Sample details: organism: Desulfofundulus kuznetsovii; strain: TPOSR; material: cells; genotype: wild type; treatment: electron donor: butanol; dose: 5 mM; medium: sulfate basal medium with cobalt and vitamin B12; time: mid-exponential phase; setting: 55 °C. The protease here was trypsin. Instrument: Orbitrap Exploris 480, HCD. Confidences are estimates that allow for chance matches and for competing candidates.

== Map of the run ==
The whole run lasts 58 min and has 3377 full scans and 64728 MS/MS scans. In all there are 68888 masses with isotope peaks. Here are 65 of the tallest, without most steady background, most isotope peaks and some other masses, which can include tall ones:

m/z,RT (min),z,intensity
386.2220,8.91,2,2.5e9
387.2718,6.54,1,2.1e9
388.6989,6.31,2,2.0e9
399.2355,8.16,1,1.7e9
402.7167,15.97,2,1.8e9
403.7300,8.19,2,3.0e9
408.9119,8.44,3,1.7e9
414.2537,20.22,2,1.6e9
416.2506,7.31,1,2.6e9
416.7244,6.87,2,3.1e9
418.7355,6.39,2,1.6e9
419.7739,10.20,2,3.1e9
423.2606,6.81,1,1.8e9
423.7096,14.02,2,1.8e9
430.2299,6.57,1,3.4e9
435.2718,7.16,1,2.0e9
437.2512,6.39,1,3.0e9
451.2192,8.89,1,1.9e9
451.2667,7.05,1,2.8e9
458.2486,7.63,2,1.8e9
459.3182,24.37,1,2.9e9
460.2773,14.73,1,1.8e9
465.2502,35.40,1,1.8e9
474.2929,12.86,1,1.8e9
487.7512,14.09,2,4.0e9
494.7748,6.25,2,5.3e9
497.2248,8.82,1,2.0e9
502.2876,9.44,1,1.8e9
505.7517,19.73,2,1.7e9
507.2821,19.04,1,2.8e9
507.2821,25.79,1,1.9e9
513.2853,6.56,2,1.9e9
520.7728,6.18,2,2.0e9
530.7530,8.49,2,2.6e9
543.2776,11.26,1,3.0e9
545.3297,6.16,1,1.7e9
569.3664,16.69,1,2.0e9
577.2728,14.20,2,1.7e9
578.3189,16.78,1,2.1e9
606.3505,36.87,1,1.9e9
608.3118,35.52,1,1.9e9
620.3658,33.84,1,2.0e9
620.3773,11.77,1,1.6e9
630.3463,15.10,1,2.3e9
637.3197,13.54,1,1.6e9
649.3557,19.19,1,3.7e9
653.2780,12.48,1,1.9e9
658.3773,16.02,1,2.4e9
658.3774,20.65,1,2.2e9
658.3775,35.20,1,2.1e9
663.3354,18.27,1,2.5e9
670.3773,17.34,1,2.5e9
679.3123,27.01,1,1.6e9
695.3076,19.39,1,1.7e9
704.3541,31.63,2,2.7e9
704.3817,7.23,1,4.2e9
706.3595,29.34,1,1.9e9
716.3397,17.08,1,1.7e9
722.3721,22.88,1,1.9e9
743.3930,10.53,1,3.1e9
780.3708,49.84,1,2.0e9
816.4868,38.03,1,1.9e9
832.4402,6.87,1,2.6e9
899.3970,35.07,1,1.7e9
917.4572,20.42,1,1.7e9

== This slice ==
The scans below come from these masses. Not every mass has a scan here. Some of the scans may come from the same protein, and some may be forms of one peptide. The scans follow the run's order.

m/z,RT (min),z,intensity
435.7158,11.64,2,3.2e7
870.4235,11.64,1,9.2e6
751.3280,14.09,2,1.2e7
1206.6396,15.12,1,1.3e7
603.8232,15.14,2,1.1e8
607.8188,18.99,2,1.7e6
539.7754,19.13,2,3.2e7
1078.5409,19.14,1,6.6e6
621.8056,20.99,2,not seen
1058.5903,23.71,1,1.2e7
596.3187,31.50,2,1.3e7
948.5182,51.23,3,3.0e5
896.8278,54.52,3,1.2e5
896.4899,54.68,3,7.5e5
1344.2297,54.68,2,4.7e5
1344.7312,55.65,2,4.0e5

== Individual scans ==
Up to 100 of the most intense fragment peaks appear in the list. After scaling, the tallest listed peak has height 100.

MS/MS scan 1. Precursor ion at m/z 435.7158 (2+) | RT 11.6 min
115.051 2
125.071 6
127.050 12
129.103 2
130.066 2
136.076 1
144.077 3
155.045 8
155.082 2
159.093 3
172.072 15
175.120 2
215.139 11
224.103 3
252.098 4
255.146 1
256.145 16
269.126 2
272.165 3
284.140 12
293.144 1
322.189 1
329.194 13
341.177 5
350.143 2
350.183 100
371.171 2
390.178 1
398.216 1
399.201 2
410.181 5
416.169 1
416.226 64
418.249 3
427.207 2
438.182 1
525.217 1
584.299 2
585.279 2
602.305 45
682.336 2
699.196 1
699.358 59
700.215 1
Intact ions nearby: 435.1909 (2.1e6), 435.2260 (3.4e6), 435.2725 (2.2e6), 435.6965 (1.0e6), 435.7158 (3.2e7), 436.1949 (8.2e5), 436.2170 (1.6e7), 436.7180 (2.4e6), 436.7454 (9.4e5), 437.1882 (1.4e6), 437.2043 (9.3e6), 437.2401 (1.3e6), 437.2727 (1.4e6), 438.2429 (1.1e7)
Peptide candidates:
1) GNPWSGPR (confidence 99%)
Peak assignments: y(1) 175.120 | y(3) 329.194 | y(4) 416.226 | y(5) 602.305 | y(6) 699.358 | y(6)(2+) 350.183 | b(2) 172.072 | b(3) 269.126 | y(2)-NH3 255.146 | y(4)-H2O 398.216 | y(4)-NH3 399.201 | y(5)-H2O 584.299 | y(5)-NH3 585.279 | y(5)-NH3(2+) 293.144 | y(6)-NH3 682.336 | y(6)-H2O(2+) 341.177 | b(2)-NH3 155.045 | b(3)-NH3 252.098 | b(4)-NH3 438.182 | a(2) 144.077 | internal-GP 155.082 | internal-PW-CO 256.145 | internal-PW 284.140 | internal-PWS 371.171 | immonium W 159.093

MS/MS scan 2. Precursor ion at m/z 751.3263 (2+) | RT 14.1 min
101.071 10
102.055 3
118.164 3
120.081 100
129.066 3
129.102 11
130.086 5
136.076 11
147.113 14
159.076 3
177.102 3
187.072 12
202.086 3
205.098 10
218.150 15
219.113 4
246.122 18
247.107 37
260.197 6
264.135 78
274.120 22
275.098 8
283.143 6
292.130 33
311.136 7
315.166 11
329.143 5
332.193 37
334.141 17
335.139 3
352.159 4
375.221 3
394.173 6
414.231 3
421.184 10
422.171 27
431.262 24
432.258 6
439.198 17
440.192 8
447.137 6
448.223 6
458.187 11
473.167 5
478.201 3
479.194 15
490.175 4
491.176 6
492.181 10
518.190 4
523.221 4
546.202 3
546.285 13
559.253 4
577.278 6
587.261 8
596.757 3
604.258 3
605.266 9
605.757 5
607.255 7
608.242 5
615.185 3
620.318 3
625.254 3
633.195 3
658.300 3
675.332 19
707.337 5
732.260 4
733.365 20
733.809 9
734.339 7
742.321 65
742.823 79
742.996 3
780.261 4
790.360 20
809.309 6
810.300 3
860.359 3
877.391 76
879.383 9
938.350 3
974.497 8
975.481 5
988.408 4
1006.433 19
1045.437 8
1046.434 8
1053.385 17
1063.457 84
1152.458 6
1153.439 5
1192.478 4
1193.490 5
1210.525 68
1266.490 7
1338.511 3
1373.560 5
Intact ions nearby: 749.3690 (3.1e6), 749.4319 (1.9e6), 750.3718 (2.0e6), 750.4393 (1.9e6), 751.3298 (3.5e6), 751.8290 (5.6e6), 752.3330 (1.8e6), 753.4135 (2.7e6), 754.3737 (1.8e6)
Peptide candidates:
1) QYFGESDEDVNAK (confidence 99%)
Peak assignments: y(1) 147.113 | y(2) 218.150 | y(3) 332.193 | y(4) 431.262 | y(5) 546.285 | y(6) 675.332 | y(7) 790.360 | y(8) 877.391 | y(9) 1006.433 | y(10) 1063.457 | y(11) 1210.525 | b(2) 292.130 | b(3) 439.198 | y(1)-H2O 129.102 | y(1)-NH3 130.086 | y(3)-NH3 315.166 | y(4)-NH3 414.231 | y(6)-NH3 658.300 | y(8)-NH3 860.359 | y(10)-H2O 1045.437 | y(10)-NH3 1046.434 | y(10)-H2O(2+) 523.221 | y(11)-NH3 1193.490 | y(11)-H2O(2+) 596.757 | b(2)-H2O 274.120 | b(3)-H2O 421.184 | b(3)-NH3 422.171 | b(4)-NH3 479.194 | b(5)-H2O 607.255 | b(5)-NH3 608.242 | b(7)-H2O 809.309 | b(7)-NH3 810.300 | b(8)-H2O 938.350 | b(9)-H2O 1053.385 | b(10)-H2O 1152.458 | b(10)-NH3 1153.439 | b(11)-H2O 1266.490 | b(12)-NH3 1338.511 | a(1) 101.071 | a(2) 264.135 | parent-H2O(2+) 742.321 | internal-GE-CO 159.076 | internal-FG-CO 177.102 | internal-GE 187.072 | internal-FG 205.098 | internal-DVN 329.143 | internal-FGE 334.141 | internal-SDED 447.137 | internal-EDVN 458.187 | immonium E 102.055 | immonium F 120.081 | immonium Y 136.076 | parent-H2O(2+)+i 742.823

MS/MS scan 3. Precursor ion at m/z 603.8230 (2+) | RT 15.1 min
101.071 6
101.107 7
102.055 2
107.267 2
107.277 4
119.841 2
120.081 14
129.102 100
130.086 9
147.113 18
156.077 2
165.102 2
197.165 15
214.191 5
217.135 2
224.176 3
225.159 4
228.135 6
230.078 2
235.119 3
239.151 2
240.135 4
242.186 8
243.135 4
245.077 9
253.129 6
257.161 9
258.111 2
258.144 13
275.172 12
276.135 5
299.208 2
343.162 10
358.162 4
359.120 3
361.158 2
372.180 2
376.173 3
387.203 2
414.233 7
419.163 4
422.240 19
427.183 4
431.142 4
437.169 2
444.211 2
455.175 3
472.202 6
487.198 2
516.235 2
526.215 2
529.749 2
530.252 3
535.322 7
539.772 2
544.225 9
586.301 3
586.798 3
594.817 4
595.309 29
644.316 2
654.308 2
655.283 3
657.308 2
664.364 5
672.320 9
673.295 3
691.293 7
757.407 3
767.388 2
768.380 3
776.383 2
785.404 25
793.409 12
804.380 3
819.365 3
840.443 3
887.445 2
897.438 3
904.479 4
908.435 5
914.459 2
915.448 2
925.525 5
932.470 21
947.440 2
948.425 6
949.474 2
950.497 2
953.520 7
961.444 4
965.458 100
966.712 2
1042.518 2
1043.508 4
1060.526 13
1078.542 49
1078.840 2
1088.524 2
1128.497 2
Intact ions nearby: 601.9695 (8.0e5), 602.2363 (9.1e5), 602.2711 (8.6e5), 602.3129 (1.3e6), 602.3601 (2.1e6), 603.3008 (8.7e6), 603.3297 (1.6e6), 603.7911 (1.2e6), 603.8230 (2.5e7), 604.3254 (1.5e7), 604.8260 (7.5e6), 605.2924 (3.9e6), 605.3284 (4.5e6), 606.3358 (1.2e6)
Peptide candidates:
1) KIGDEELFQK (confidence 99%)
Peak assignments: y(1) 147.113 | y(2) 275.172 | y(3) 422.240 | y(4) 535.322 | y(5) 664.364 | y(6) 793.409 | y(7) 908.435 | y(8) 965.458 | y(9) 1078.542 | y(9)(2+) 539.772 | b(2) 242.186 | b(3) 299.208 | b(4) 414.233 | b(6) 672.320 | b(7) 785.404 | b(8) 932.470 | b(9) 1060.526 | y(1)-H2O 129.102 | y(1)-NH3 130.086 | y(2)-H2O 257.161 | y(2)-NH3 258.144 | y(6)-NH3 776.383 | y(8)-H2O 947.440 | y(8)-NH3 948.425 | b(2)-H2O 224.176 | b(2)-NH3 225.159 | b(6)-H2O 654.308 | b(7)-H2O 767.388 | b(7)-NH3 768.380 | b(8)-H2O 914.459 | b(8)-NH3 915.448 | b(9)-H2O 1042.518 | b(9)-NH3 1043.508 | a(1) 101.107 | a(2) 214.191 | a(7) 757.407 | a(8) 904.479 | parent-H2O(2+) 594.817 | parent-NH3(2+) 595.309 | internal-EL 243.135 | internal-DE 245.077 | internal-FQ 276.135 | internal-GDEE 431.142 | immonium Q 101.071 | immonium E 102.055 | immonium F 120.081

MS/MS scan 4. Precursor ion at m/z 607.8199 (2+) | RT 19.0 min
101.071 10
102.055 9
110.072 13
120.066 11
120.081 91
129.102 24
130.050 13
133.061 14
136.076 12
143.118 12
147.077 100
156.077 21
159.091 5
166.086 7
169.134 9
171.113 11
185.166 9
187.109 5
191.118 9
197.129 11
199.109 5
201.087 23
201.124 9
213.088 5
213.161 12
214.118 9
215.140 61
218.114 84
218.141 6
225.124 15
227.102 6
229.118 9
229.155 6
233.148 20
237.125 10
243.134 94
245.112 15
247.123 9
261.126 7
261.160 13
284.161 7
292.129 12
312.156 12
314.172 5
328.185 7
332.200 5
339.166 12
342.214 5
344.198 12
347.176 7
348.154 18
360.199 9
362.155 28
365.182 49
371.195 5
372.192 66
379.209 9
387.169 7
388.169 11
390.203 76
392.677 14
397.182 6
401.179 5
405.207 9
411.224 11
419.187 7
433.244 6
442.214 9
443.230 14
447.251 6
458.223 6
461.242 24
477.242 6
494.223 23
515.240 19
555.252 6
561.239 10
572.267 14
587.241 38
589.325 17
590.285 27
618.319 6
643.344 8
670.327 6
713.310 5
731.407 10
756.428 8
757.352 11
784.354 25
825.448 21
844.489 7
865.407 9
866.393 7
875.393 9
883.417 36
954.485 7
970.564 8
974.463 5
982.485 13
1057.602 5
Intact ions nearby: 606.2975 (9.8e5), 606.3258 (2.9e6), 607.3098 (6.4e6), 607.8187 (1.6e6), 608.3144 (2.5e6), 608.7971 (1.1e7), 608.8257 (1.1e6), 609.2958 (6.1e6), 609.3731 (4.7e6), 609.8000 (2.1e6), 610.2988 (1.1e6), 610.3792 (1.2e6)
Peptide candidates:
1) VAAESNPDVVIT (confidence 90%)
Peak assignments: y(1) 120.066 | y(2) 233.148 | b(2) 171.113 | b(4) 371.195 | b(5) 458.223 | b(6) 572.267 | b(8) 784.354 | b(9) 883.417 | b(10) 982.485 | y(1)-H2O 102.055 | y(2)-H2O 215.140 | b(6)-NH3 555.252 | b(9)-H2O 865.407 | b(9)-NH3 866.393 | a(2) 143.118 | a(10) 954.485

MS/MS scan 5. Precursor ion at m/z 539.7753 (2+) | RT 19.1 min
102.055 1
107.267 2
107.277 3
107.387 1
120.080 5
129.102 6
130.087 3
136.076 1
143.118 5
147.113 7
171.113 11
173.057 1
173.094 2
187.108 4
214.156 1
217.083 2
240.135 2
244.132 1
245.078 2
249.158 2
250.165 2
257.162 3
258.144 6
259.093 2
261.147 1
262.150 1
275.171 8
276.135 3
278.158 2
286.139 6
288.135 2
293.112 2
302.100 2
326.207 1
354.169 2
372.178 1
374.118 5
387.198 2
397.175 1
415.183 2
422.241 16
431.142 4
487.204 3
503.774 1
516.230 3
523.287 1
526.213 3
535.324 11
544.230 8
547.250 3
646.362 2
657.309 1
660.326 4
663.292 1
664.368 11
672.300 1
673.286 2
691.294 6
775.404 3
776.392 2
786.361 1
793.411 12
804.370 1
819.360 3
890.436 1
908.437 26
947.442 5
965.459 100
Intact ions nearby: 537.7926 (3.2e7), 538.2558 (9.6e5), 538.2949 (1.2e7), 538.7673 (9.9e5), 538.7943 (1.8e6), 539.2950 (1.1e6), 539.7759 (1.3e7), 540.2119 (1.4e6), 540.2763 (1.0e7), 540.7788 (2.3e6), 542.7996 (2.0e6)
Compared with scan 3, the neutral mass is about 128.10 Da lighter. The peaks in common include that scan's y(1), y(2), y(3), y(4), y(5), y(6), y(7) and y(8). Moved by the same mass: scan 3's b(3) to 171.113 (b(2) here), b(4) to 286.139 (b(3) here), b(6) to 544.230 (b(5) here), b(7) to 657.309 (b(6) here).
Peptide candidates:
1) IGDEELFQK (confidence 99%)
Peak assignments: y(1) 147.113 | y(2) 275.171 | y(3) 422.241 | y(4) 535.324 | y(5) 664.368 | y(6) 793.411 | y(7) 908.437 | y(8) 965.459 | b(2) 171.113 | b(3) 286.139 | b(4) 415.183 | b(5) 544.230 | b(6) 657.309 | y(1)-H2O 129.102 | y(1)-NH3 130.087 | y(2)-H2O 257.162 | y(5)-H2O 646.362 | y(6)-H2O 775.404 | y(8)-H2O 947.442 | b(4)-H2O 397.175 | b(5)-H2O 526.213 | b(7)-H2O 786.361 | a(2) 143.118 | a(3) 258.144 | a(5) 516.230 | internal-GD 173.057 | internal-DE-CO 217.083 | internal-DE 245.078 | internal-EE 259.093 | internal-FQ 276.135 | internal-GDE 302.100 | internal-EEL-H2O 354.169 | internal-EEL 372.178 | internal-DEE 374.118 | internal-GDEE 431.142 | internal-DEEL 487.204 | immonium E 102.055 | immonium F 120.080

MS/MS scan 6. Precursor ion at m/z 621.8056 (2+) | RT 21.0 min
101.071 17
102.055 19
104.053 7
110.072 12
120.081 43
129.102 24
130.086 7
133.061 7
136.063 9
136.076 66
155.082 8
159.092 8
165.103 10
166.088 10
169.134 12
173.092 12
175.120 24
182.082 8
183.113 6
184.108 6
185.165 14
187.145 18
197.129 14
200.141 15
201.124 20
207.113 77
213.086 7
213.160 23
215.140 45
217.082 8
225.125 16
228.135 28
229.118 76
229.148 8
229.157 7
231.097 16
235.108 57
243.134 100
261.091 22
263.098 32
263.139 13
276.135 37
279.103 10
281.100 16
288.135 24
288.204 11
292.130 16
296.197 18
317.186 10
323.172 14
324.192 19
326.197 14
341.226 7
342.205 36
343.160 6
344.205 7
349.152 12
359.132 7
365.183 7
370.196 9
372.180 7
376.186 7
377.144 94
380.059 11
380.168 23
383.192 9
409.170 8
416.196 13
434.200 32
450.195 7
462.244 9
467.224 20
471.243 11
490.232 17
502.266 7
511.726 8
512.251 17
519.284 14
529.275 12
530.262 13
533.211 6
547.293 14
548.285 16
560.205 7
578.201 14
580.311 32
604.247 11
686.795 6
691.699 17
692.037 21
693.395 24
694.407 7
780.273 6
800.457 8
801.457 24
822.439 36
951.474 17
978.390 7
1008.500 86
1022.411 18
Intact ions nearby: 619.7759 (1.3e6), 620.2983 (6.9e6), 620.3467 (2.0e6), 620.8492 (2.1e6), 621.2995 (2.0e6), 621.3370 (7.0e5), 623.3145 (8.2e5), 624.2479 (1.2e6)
Peptide candidates:
1) AYGEEIIYER (confidence 99%)
Peak assignments: y(1) 175.120 | y(3) 467.224 | y(4) 580.311 | y(5) 693.395 | y(6) 822.439 | y(7) 951.474 | y(8) 1008.500 | b(2) 235.108 | b(3) 292.130 | y(3)-NH3 450.195 | a(2) 207.113 | internal-EEI 372.180 | internal-EIIY 519.284 | immonium E 102.055 | immonium Y 136.076

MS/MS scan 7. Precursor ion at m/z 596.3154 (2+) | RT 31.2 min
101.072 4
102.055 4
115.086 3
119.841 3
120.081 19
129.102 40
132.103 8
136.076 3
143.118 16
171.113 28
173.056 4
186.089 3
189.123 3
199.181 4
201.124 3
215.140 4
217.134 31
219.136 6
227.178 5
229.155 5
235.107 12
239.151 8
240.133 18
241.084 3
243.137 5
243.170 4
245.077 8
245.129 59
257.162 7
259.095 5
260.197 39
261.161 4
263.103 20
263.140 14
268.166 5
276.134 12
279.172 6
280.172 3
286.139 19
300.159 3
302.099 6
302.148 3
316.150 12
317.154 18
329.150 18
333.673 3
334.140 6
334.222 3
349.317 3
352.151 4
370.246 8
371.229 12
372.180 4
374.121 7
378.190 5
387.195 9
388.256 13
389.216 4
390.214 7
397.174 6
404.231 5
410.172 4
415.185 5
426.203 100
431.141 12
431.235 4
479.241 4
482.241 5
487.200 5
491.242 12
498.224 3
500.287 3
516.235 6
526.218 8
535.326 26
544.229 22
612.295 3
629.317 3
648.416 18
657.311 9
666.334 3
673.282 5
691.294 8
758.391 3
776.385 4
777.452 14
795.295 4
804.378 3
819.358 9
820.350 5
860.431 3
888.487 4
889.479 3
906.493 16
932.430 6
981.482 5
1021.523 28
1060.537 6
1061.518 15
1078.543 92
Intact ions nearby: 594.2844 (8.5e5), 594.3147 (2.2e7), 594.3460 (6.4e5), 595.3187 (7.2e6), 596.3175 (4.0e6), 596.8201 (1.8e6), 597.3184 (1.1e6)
Against scan 5, this peptide measures about 113.08 Da heavier. Recurring here: scan 5's b(2), b(3), b(4), b(5) and b(6). Shifted by that mass: scan 5's y(1) to 260.197 (y(2) here), y(2) to 388.256 (y(3) here), y(3) to 535.326 (y(4) here), y(4) to 648.416 (y(5) here), y(5) to 777.452 (y(6) here).
Peptide candidates:
1) IGDEELFQKL (confidence 99%)
Peak assignments: y(1) 132.103 | y(2) 260.197 | y(3) 388.256 | y(4) 535.326 | y(5) 648.416 | y(6) 777.452 | y(7) 906.493 | y(8) 1021.523 | y(9) 1078.543 | b(2) 171.113 | b(3) 286.139 | b(4) 415.185 | b(5) 544.229 | b(6) 657.311 | b(7) 804.378 | b(8) 932.430 | b(9) 1060.537 | y(2)-NH3 243.170 | y(3)-H2O 370.246 | y(3)-NH3 371.229 | y(7)-H2O 888.487 | y(7)-NH3 889.479 | y(9)-NH3 1061.518 | b(4)-H2O 397.174 | b(5)-H2O 526.218 | a(2) 143.118 | a(5) 516.235 | a(6) 629.317 | a(7) 776.385 | internal-GDE 302.099 | internal-EEL 372.180 | internal-DEE 374.121 | internal-FQK 404.231 | internal-GDEE 431.141 | immonium Q 101.072 | immonium E 102.055 | immonium F 120.081

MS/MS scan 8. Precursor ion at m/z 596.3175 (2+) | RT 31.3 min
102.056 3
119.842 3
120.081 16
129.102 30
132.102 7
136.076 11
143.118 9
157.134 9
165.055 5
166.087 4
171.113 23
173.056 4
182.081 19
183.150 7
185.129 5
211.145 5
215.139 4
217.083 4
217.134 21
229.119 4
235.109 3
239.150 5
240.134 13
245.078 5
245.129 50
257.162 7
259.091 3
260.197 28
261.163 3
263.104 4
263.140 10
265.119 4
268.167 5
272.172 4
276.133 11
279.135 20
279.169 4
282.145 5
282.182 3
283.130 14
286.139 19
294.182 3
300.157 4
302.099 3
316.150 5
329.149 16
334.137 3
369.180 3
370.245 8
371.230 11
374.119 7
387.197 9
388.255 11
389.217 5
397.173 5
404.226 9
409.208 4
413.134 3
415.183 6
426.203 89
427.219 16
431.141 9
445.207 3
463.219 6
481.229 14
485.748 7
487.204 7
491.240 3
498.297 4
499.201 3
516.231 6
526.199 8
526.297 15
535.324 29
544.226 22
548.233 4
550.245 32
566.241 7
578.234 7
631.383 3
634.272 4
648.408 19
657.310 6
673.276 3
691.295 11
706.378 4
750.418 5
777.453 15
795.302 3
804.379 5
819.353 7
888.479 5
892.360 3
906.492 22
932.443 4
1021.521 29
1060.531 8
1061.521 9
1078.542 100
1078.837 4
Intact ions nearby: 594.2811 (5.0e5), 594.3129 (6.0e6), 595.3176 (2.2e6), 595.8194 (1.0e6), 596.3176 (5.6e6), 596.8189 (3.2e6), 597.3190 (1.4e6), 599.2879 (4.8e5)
The same precursor as scan 7 and at about the same time. The peaks in common include that scan's y(2), y(3), y(4), y(5), y(6), y(7), y(8) and y(9).
Peptide candidates:
1) IGDEELFQKL (confidence 99%)
Peak assignments: y(1) 132.102 | y(2) 260.197 | y(3) 388.255 | y(4) 535.324 | y(5) 648.408 | y(6) 777.453 | y(7) 906.492 | y(8) 1021.521 | y(9) 1078.542 | b(2) 171.113 | b(3) 286.139 | b(4) 415.183 | b(5) 544.226 | b(6) 657.310 | b(7) 804.379 | b(8) 932.443 | b(9) 1060.531 | y(3)-H2O 370.245 | y(3)-NH3 371.230 | y(5)-NH3 631.383 | y(7)-H2O 888.479 | y(9)-NH3 1061.521 | b(4)-H2O 397.173 | a(2) 143.118 | a(5) 516.231 | internal-GDE 302.099 | internal-DEE 374.119 | internal-LFQ 389.217 | internal-FQK 404.226 | internal-GDEE 431.141 | internal-DEEL 487.204 | immonium E 102.056 | immonium F 120.081

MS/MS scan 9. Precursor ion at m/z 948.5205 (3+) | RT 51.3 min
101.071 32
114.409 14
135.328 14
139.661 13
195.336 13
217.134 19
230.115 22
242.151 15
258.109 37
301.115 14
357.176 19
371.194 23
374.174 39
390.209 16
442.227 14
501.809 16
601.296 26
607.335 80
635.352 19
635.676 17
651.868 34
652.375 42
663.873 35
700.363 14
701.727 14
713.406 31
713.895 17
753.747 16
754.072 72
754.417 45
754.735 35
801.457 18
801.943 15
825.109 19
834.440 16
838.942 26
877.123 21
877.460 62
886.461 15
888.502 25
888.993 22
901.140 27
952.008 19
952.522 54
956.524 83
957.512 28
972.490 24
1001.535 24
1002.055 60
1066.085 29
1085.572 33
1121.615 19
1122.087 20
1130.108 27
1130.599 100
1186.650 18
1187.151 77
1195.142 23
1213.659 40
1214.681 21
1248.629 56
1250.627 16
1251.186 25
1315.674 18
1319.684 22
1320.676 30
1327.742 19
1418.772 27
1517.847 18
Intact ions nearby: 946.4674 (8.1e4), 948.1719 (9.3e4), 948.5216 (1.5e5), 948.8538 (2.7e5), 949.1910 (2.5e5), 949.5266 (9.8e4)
Peptide candidates:
1) RSLAGLSSAELAGLVVAYEPVWAIGTGR (confidence 90%)
Peak assignments: y(4) 390.209 | y(9) 956.524 | y(10) 1085.572 | y(11) 1248.629 | y(12) 1319.684 | b(13) 1213.659 | b(13)(2+) 607.335 | b(14)(2+) 663.873 | b(15)(2+) 713.406 | b(8)-H2O 754.417 | internal-LAG 242.151 | internal-ELAG 371.194 | y(12)+i 1320.676

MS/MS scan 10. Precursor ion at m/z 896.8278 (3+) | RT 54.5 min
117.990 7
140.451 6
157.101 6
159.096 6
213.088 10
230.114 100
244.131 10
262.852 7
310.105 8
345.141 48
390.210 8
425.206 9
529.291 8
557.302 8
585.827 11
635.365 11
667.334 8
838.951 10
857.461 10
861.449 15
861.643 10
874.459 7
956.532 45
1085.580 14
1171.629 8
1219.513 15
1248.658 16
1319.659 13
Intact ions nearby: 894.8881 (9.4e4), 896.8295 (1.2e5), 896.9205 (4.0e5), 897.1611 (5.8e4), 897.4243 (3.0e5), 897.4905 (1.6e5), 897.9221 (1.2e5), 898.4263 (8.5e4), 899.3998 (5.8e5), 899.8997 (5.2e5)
Peptide candidates:
1) SLAGLSSAELAGLVVAYEPVWAIGTGR with an M+1 precursor (confidence 60%)
2) anything else (confidence 40%)
Peak assignments: y(4) 390.210 | y(9) 956.532 | y(10) 1085.580 | y(11) 1248.658 | y(12) 1319.659 | b(6) 529.291 | y(6)-NH3 557.302 | y(23)-NH3(2+) 1171.629

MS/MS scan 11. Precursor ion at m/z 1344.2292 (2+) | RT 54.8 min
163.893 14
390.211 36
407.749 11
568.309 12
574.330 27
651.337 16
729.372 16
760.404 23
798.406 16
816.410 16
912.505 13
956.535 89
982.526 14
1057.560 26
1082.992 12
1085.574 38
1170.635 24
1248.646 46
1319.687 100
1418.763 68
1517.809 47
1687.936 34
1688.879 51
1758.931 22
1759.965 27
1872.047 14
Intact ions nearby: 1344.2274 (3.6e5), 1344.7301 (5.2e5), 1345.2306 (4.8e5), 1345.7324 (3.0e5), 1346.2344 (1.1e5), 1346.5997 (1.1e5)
Against scan 9, this peptide measures about 156.10 Da lighter. Shared peaks include scan 9's y(4), y(9), y(10), y(11) and y(12). Moved by the same mass: scan 9's b(13) to 1057.560 (b(12) here).
Peptide candidates:
1) SLAGLSSAELAGLVVAYEPVWAIGTGR (confidence 99%)
Peak assignments: y(4) 390.211 | y(6) 574.330 | y(7) 760.404 | y(9) 956.535 | y(10) 1085.574 | y(11) 1248.646 | y(12) 1319.687 | y(13) 1418.763 | y(14) 1517.809 | y(16) 1687.936 | y(17) 1758.931 | y(18) 1872.047 | b(9) 816.410 | b(12) 1057.560 | b(13) 1170.635 | b(9)-H2O 798.406 | b(11)-H2O 982.526

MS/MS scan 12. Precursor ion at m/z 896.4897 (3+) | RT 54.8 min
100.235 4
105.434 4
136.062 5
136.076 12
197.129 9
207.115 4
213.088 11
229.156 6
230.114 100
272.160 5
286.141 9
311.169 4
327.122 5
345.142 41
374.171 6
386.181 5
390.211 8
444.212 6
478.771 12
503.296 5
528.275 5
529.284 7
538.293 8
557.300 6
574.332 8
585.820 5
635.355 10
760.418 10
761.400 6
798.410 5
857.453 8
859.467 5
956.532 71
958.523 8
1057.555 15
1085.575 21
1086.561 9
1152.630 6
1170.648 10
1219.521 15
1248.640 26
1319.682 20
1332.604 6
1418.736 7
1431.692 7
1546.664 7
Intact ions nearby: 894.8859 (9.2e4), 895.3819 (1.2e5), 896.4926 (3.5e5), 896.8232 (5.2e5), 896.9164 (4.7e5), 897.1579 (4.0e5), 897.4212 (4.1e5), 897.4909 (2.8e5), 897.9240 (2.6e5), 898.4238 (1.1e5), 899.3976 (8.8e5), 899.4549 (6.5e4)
Same neutral mass as scan 11, at another charge and at about the same time. Shared peaks include that scan's y(4), y(6), y(7), y(9), y(10), y(11), y(12) and y(13).
Peptide candidates:
1) SLAGLSSAELAGLVVAYEPVWAIGTGR (confidence 99%)
Peak assignments: y(4) 390.211 | y(5) 503.296 | y(6) 574.332 | y(7) 760.418 | y(9) 956.532 | y(9)(2+) 478.771 | y(10) 1085.575 | y(11) 1248.640 | y(12) 1319.682 | y(13) 1418.736 | b(3) 272.160 | b(12) 1057.555 | b(13) 1170.648 | y(6)-NH3 557.300 | b(4)-H2O 311.169 | b(9)-H2O 798.410 | b(13)-H2O 1152.630 | internal-PV 197.129 | immonium Y 136.076

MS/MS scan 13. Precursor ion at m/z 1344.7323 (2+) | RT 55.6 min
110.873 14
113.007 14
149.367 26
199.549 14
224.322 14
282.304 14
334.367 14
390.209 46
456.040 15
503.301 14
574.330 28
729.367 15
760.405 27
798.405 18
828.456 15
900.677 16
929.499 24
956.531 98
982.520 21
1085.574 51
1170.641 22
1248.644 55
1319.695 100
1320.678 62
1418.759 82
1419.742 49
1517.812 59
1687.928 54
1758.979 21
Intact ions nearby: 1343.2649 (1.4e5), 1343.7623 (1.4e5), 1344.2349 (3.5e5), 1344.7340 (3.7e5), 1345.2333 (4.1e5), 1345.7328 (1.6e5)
Peptide candidates:
1) SLAGLSSAELAGLVVAYEPVWAIGTGR with an M+1 precursor (confidence 90%)
Peak assignments: y(4) 390.209 | y(5) 503.301 | y(6) 574.330 | y(7) 760.405 | y(9) 956.531 | y(10) 1085.574 | y(11) 1248.644 | y(12) 1319.695 | y(13) 1418.759 | y(14) 1517.812 | y(16) 1687.928 | y(17) 1758.979 | b(10) 929.499 | b(13) 1170.641 | b(9)-H2O 798.405 | b(11)-H2O 982.520

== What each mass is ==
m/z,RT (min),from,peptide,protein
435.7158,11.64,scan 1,GNPWSGPR,Fe-S oxidoreductase (A0A1M5D0S1)
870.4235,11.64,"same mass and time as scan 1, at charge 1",GNPWSGPR,Fe-S oxidoreductase (A0A1M5D0S1)
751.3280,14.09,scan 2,QYFGESDEDVNAK,tpiA
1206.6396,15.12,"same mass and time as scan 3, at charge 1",KIGDEELFQK,Fe-S oxidoreductase (A0A1M5D0S1)
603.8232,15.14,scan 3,KIGDEELFQK,Fe-S oxidoreductase (A0A1M5D0S1)
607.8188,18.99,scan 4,VAAESNPDVVIT,pyrG
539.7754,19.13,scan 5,IGDEELFQK,Fe-S oxidoreductase (A0A1M5D0S1)
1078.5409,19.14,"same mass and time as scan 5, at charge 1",IGDEELFQK,Fe-S oxidoreductase (A0A1M5D0S1)
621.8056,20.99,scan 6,AYGEEIIYER,pyrG
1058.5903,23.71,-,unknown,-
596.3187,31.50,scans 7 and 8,IGDEELFQKL,Fe-S oxidoreductase (A0A1M5D0S1)
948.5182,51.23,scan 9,RSLAGLSSAELAGLVVAYEPVWAIGTGR,tpiA
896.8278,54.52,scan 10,SLAGLSSAELAGLVVAYEPVWAIGTGR with an M+1 precursor (uncertain),"tpiA, if the peptide is right"
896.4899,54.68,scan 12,SLAGLSSAELAGLVVAYEPVWAIGTGR,tpiA
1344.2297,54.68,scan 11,SLAGLSSAELAGLVVAYEPVWAIGTGR,tpiA
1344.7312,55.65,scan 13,SLAGLSSAELAGLVVAYEPVWAIGTGR with an M+1 precursor,tpiA

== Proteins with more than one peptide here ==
- Scans 1, 3, 5, 7 and 8: 4 peptides of Fe-S oxidoreductase (SAMN02745218_02686, A0A1M5D0S1, Desulfofundulus australicus). These scans cover residues 124-131 and 200-210 of its 393 residues.
- Scans 2, 9, 11, 12 and 13: 3 peptides of Triosephosphate isomerase (tpiA, A0A1M6C4Q7, Desulfofundulus thermosubterraneus). These scans cover residues 100-112 and 149-176 of its 253 residues. Scan 10 may belong here too.
- Scans 4 and 6: 2 peptides of CTP synthase (pyrG, A0A1M6KBS1, Desulfofundulus thermosubterraneus). These scans cover residues 129-140 and 449-458 of its 536 residues.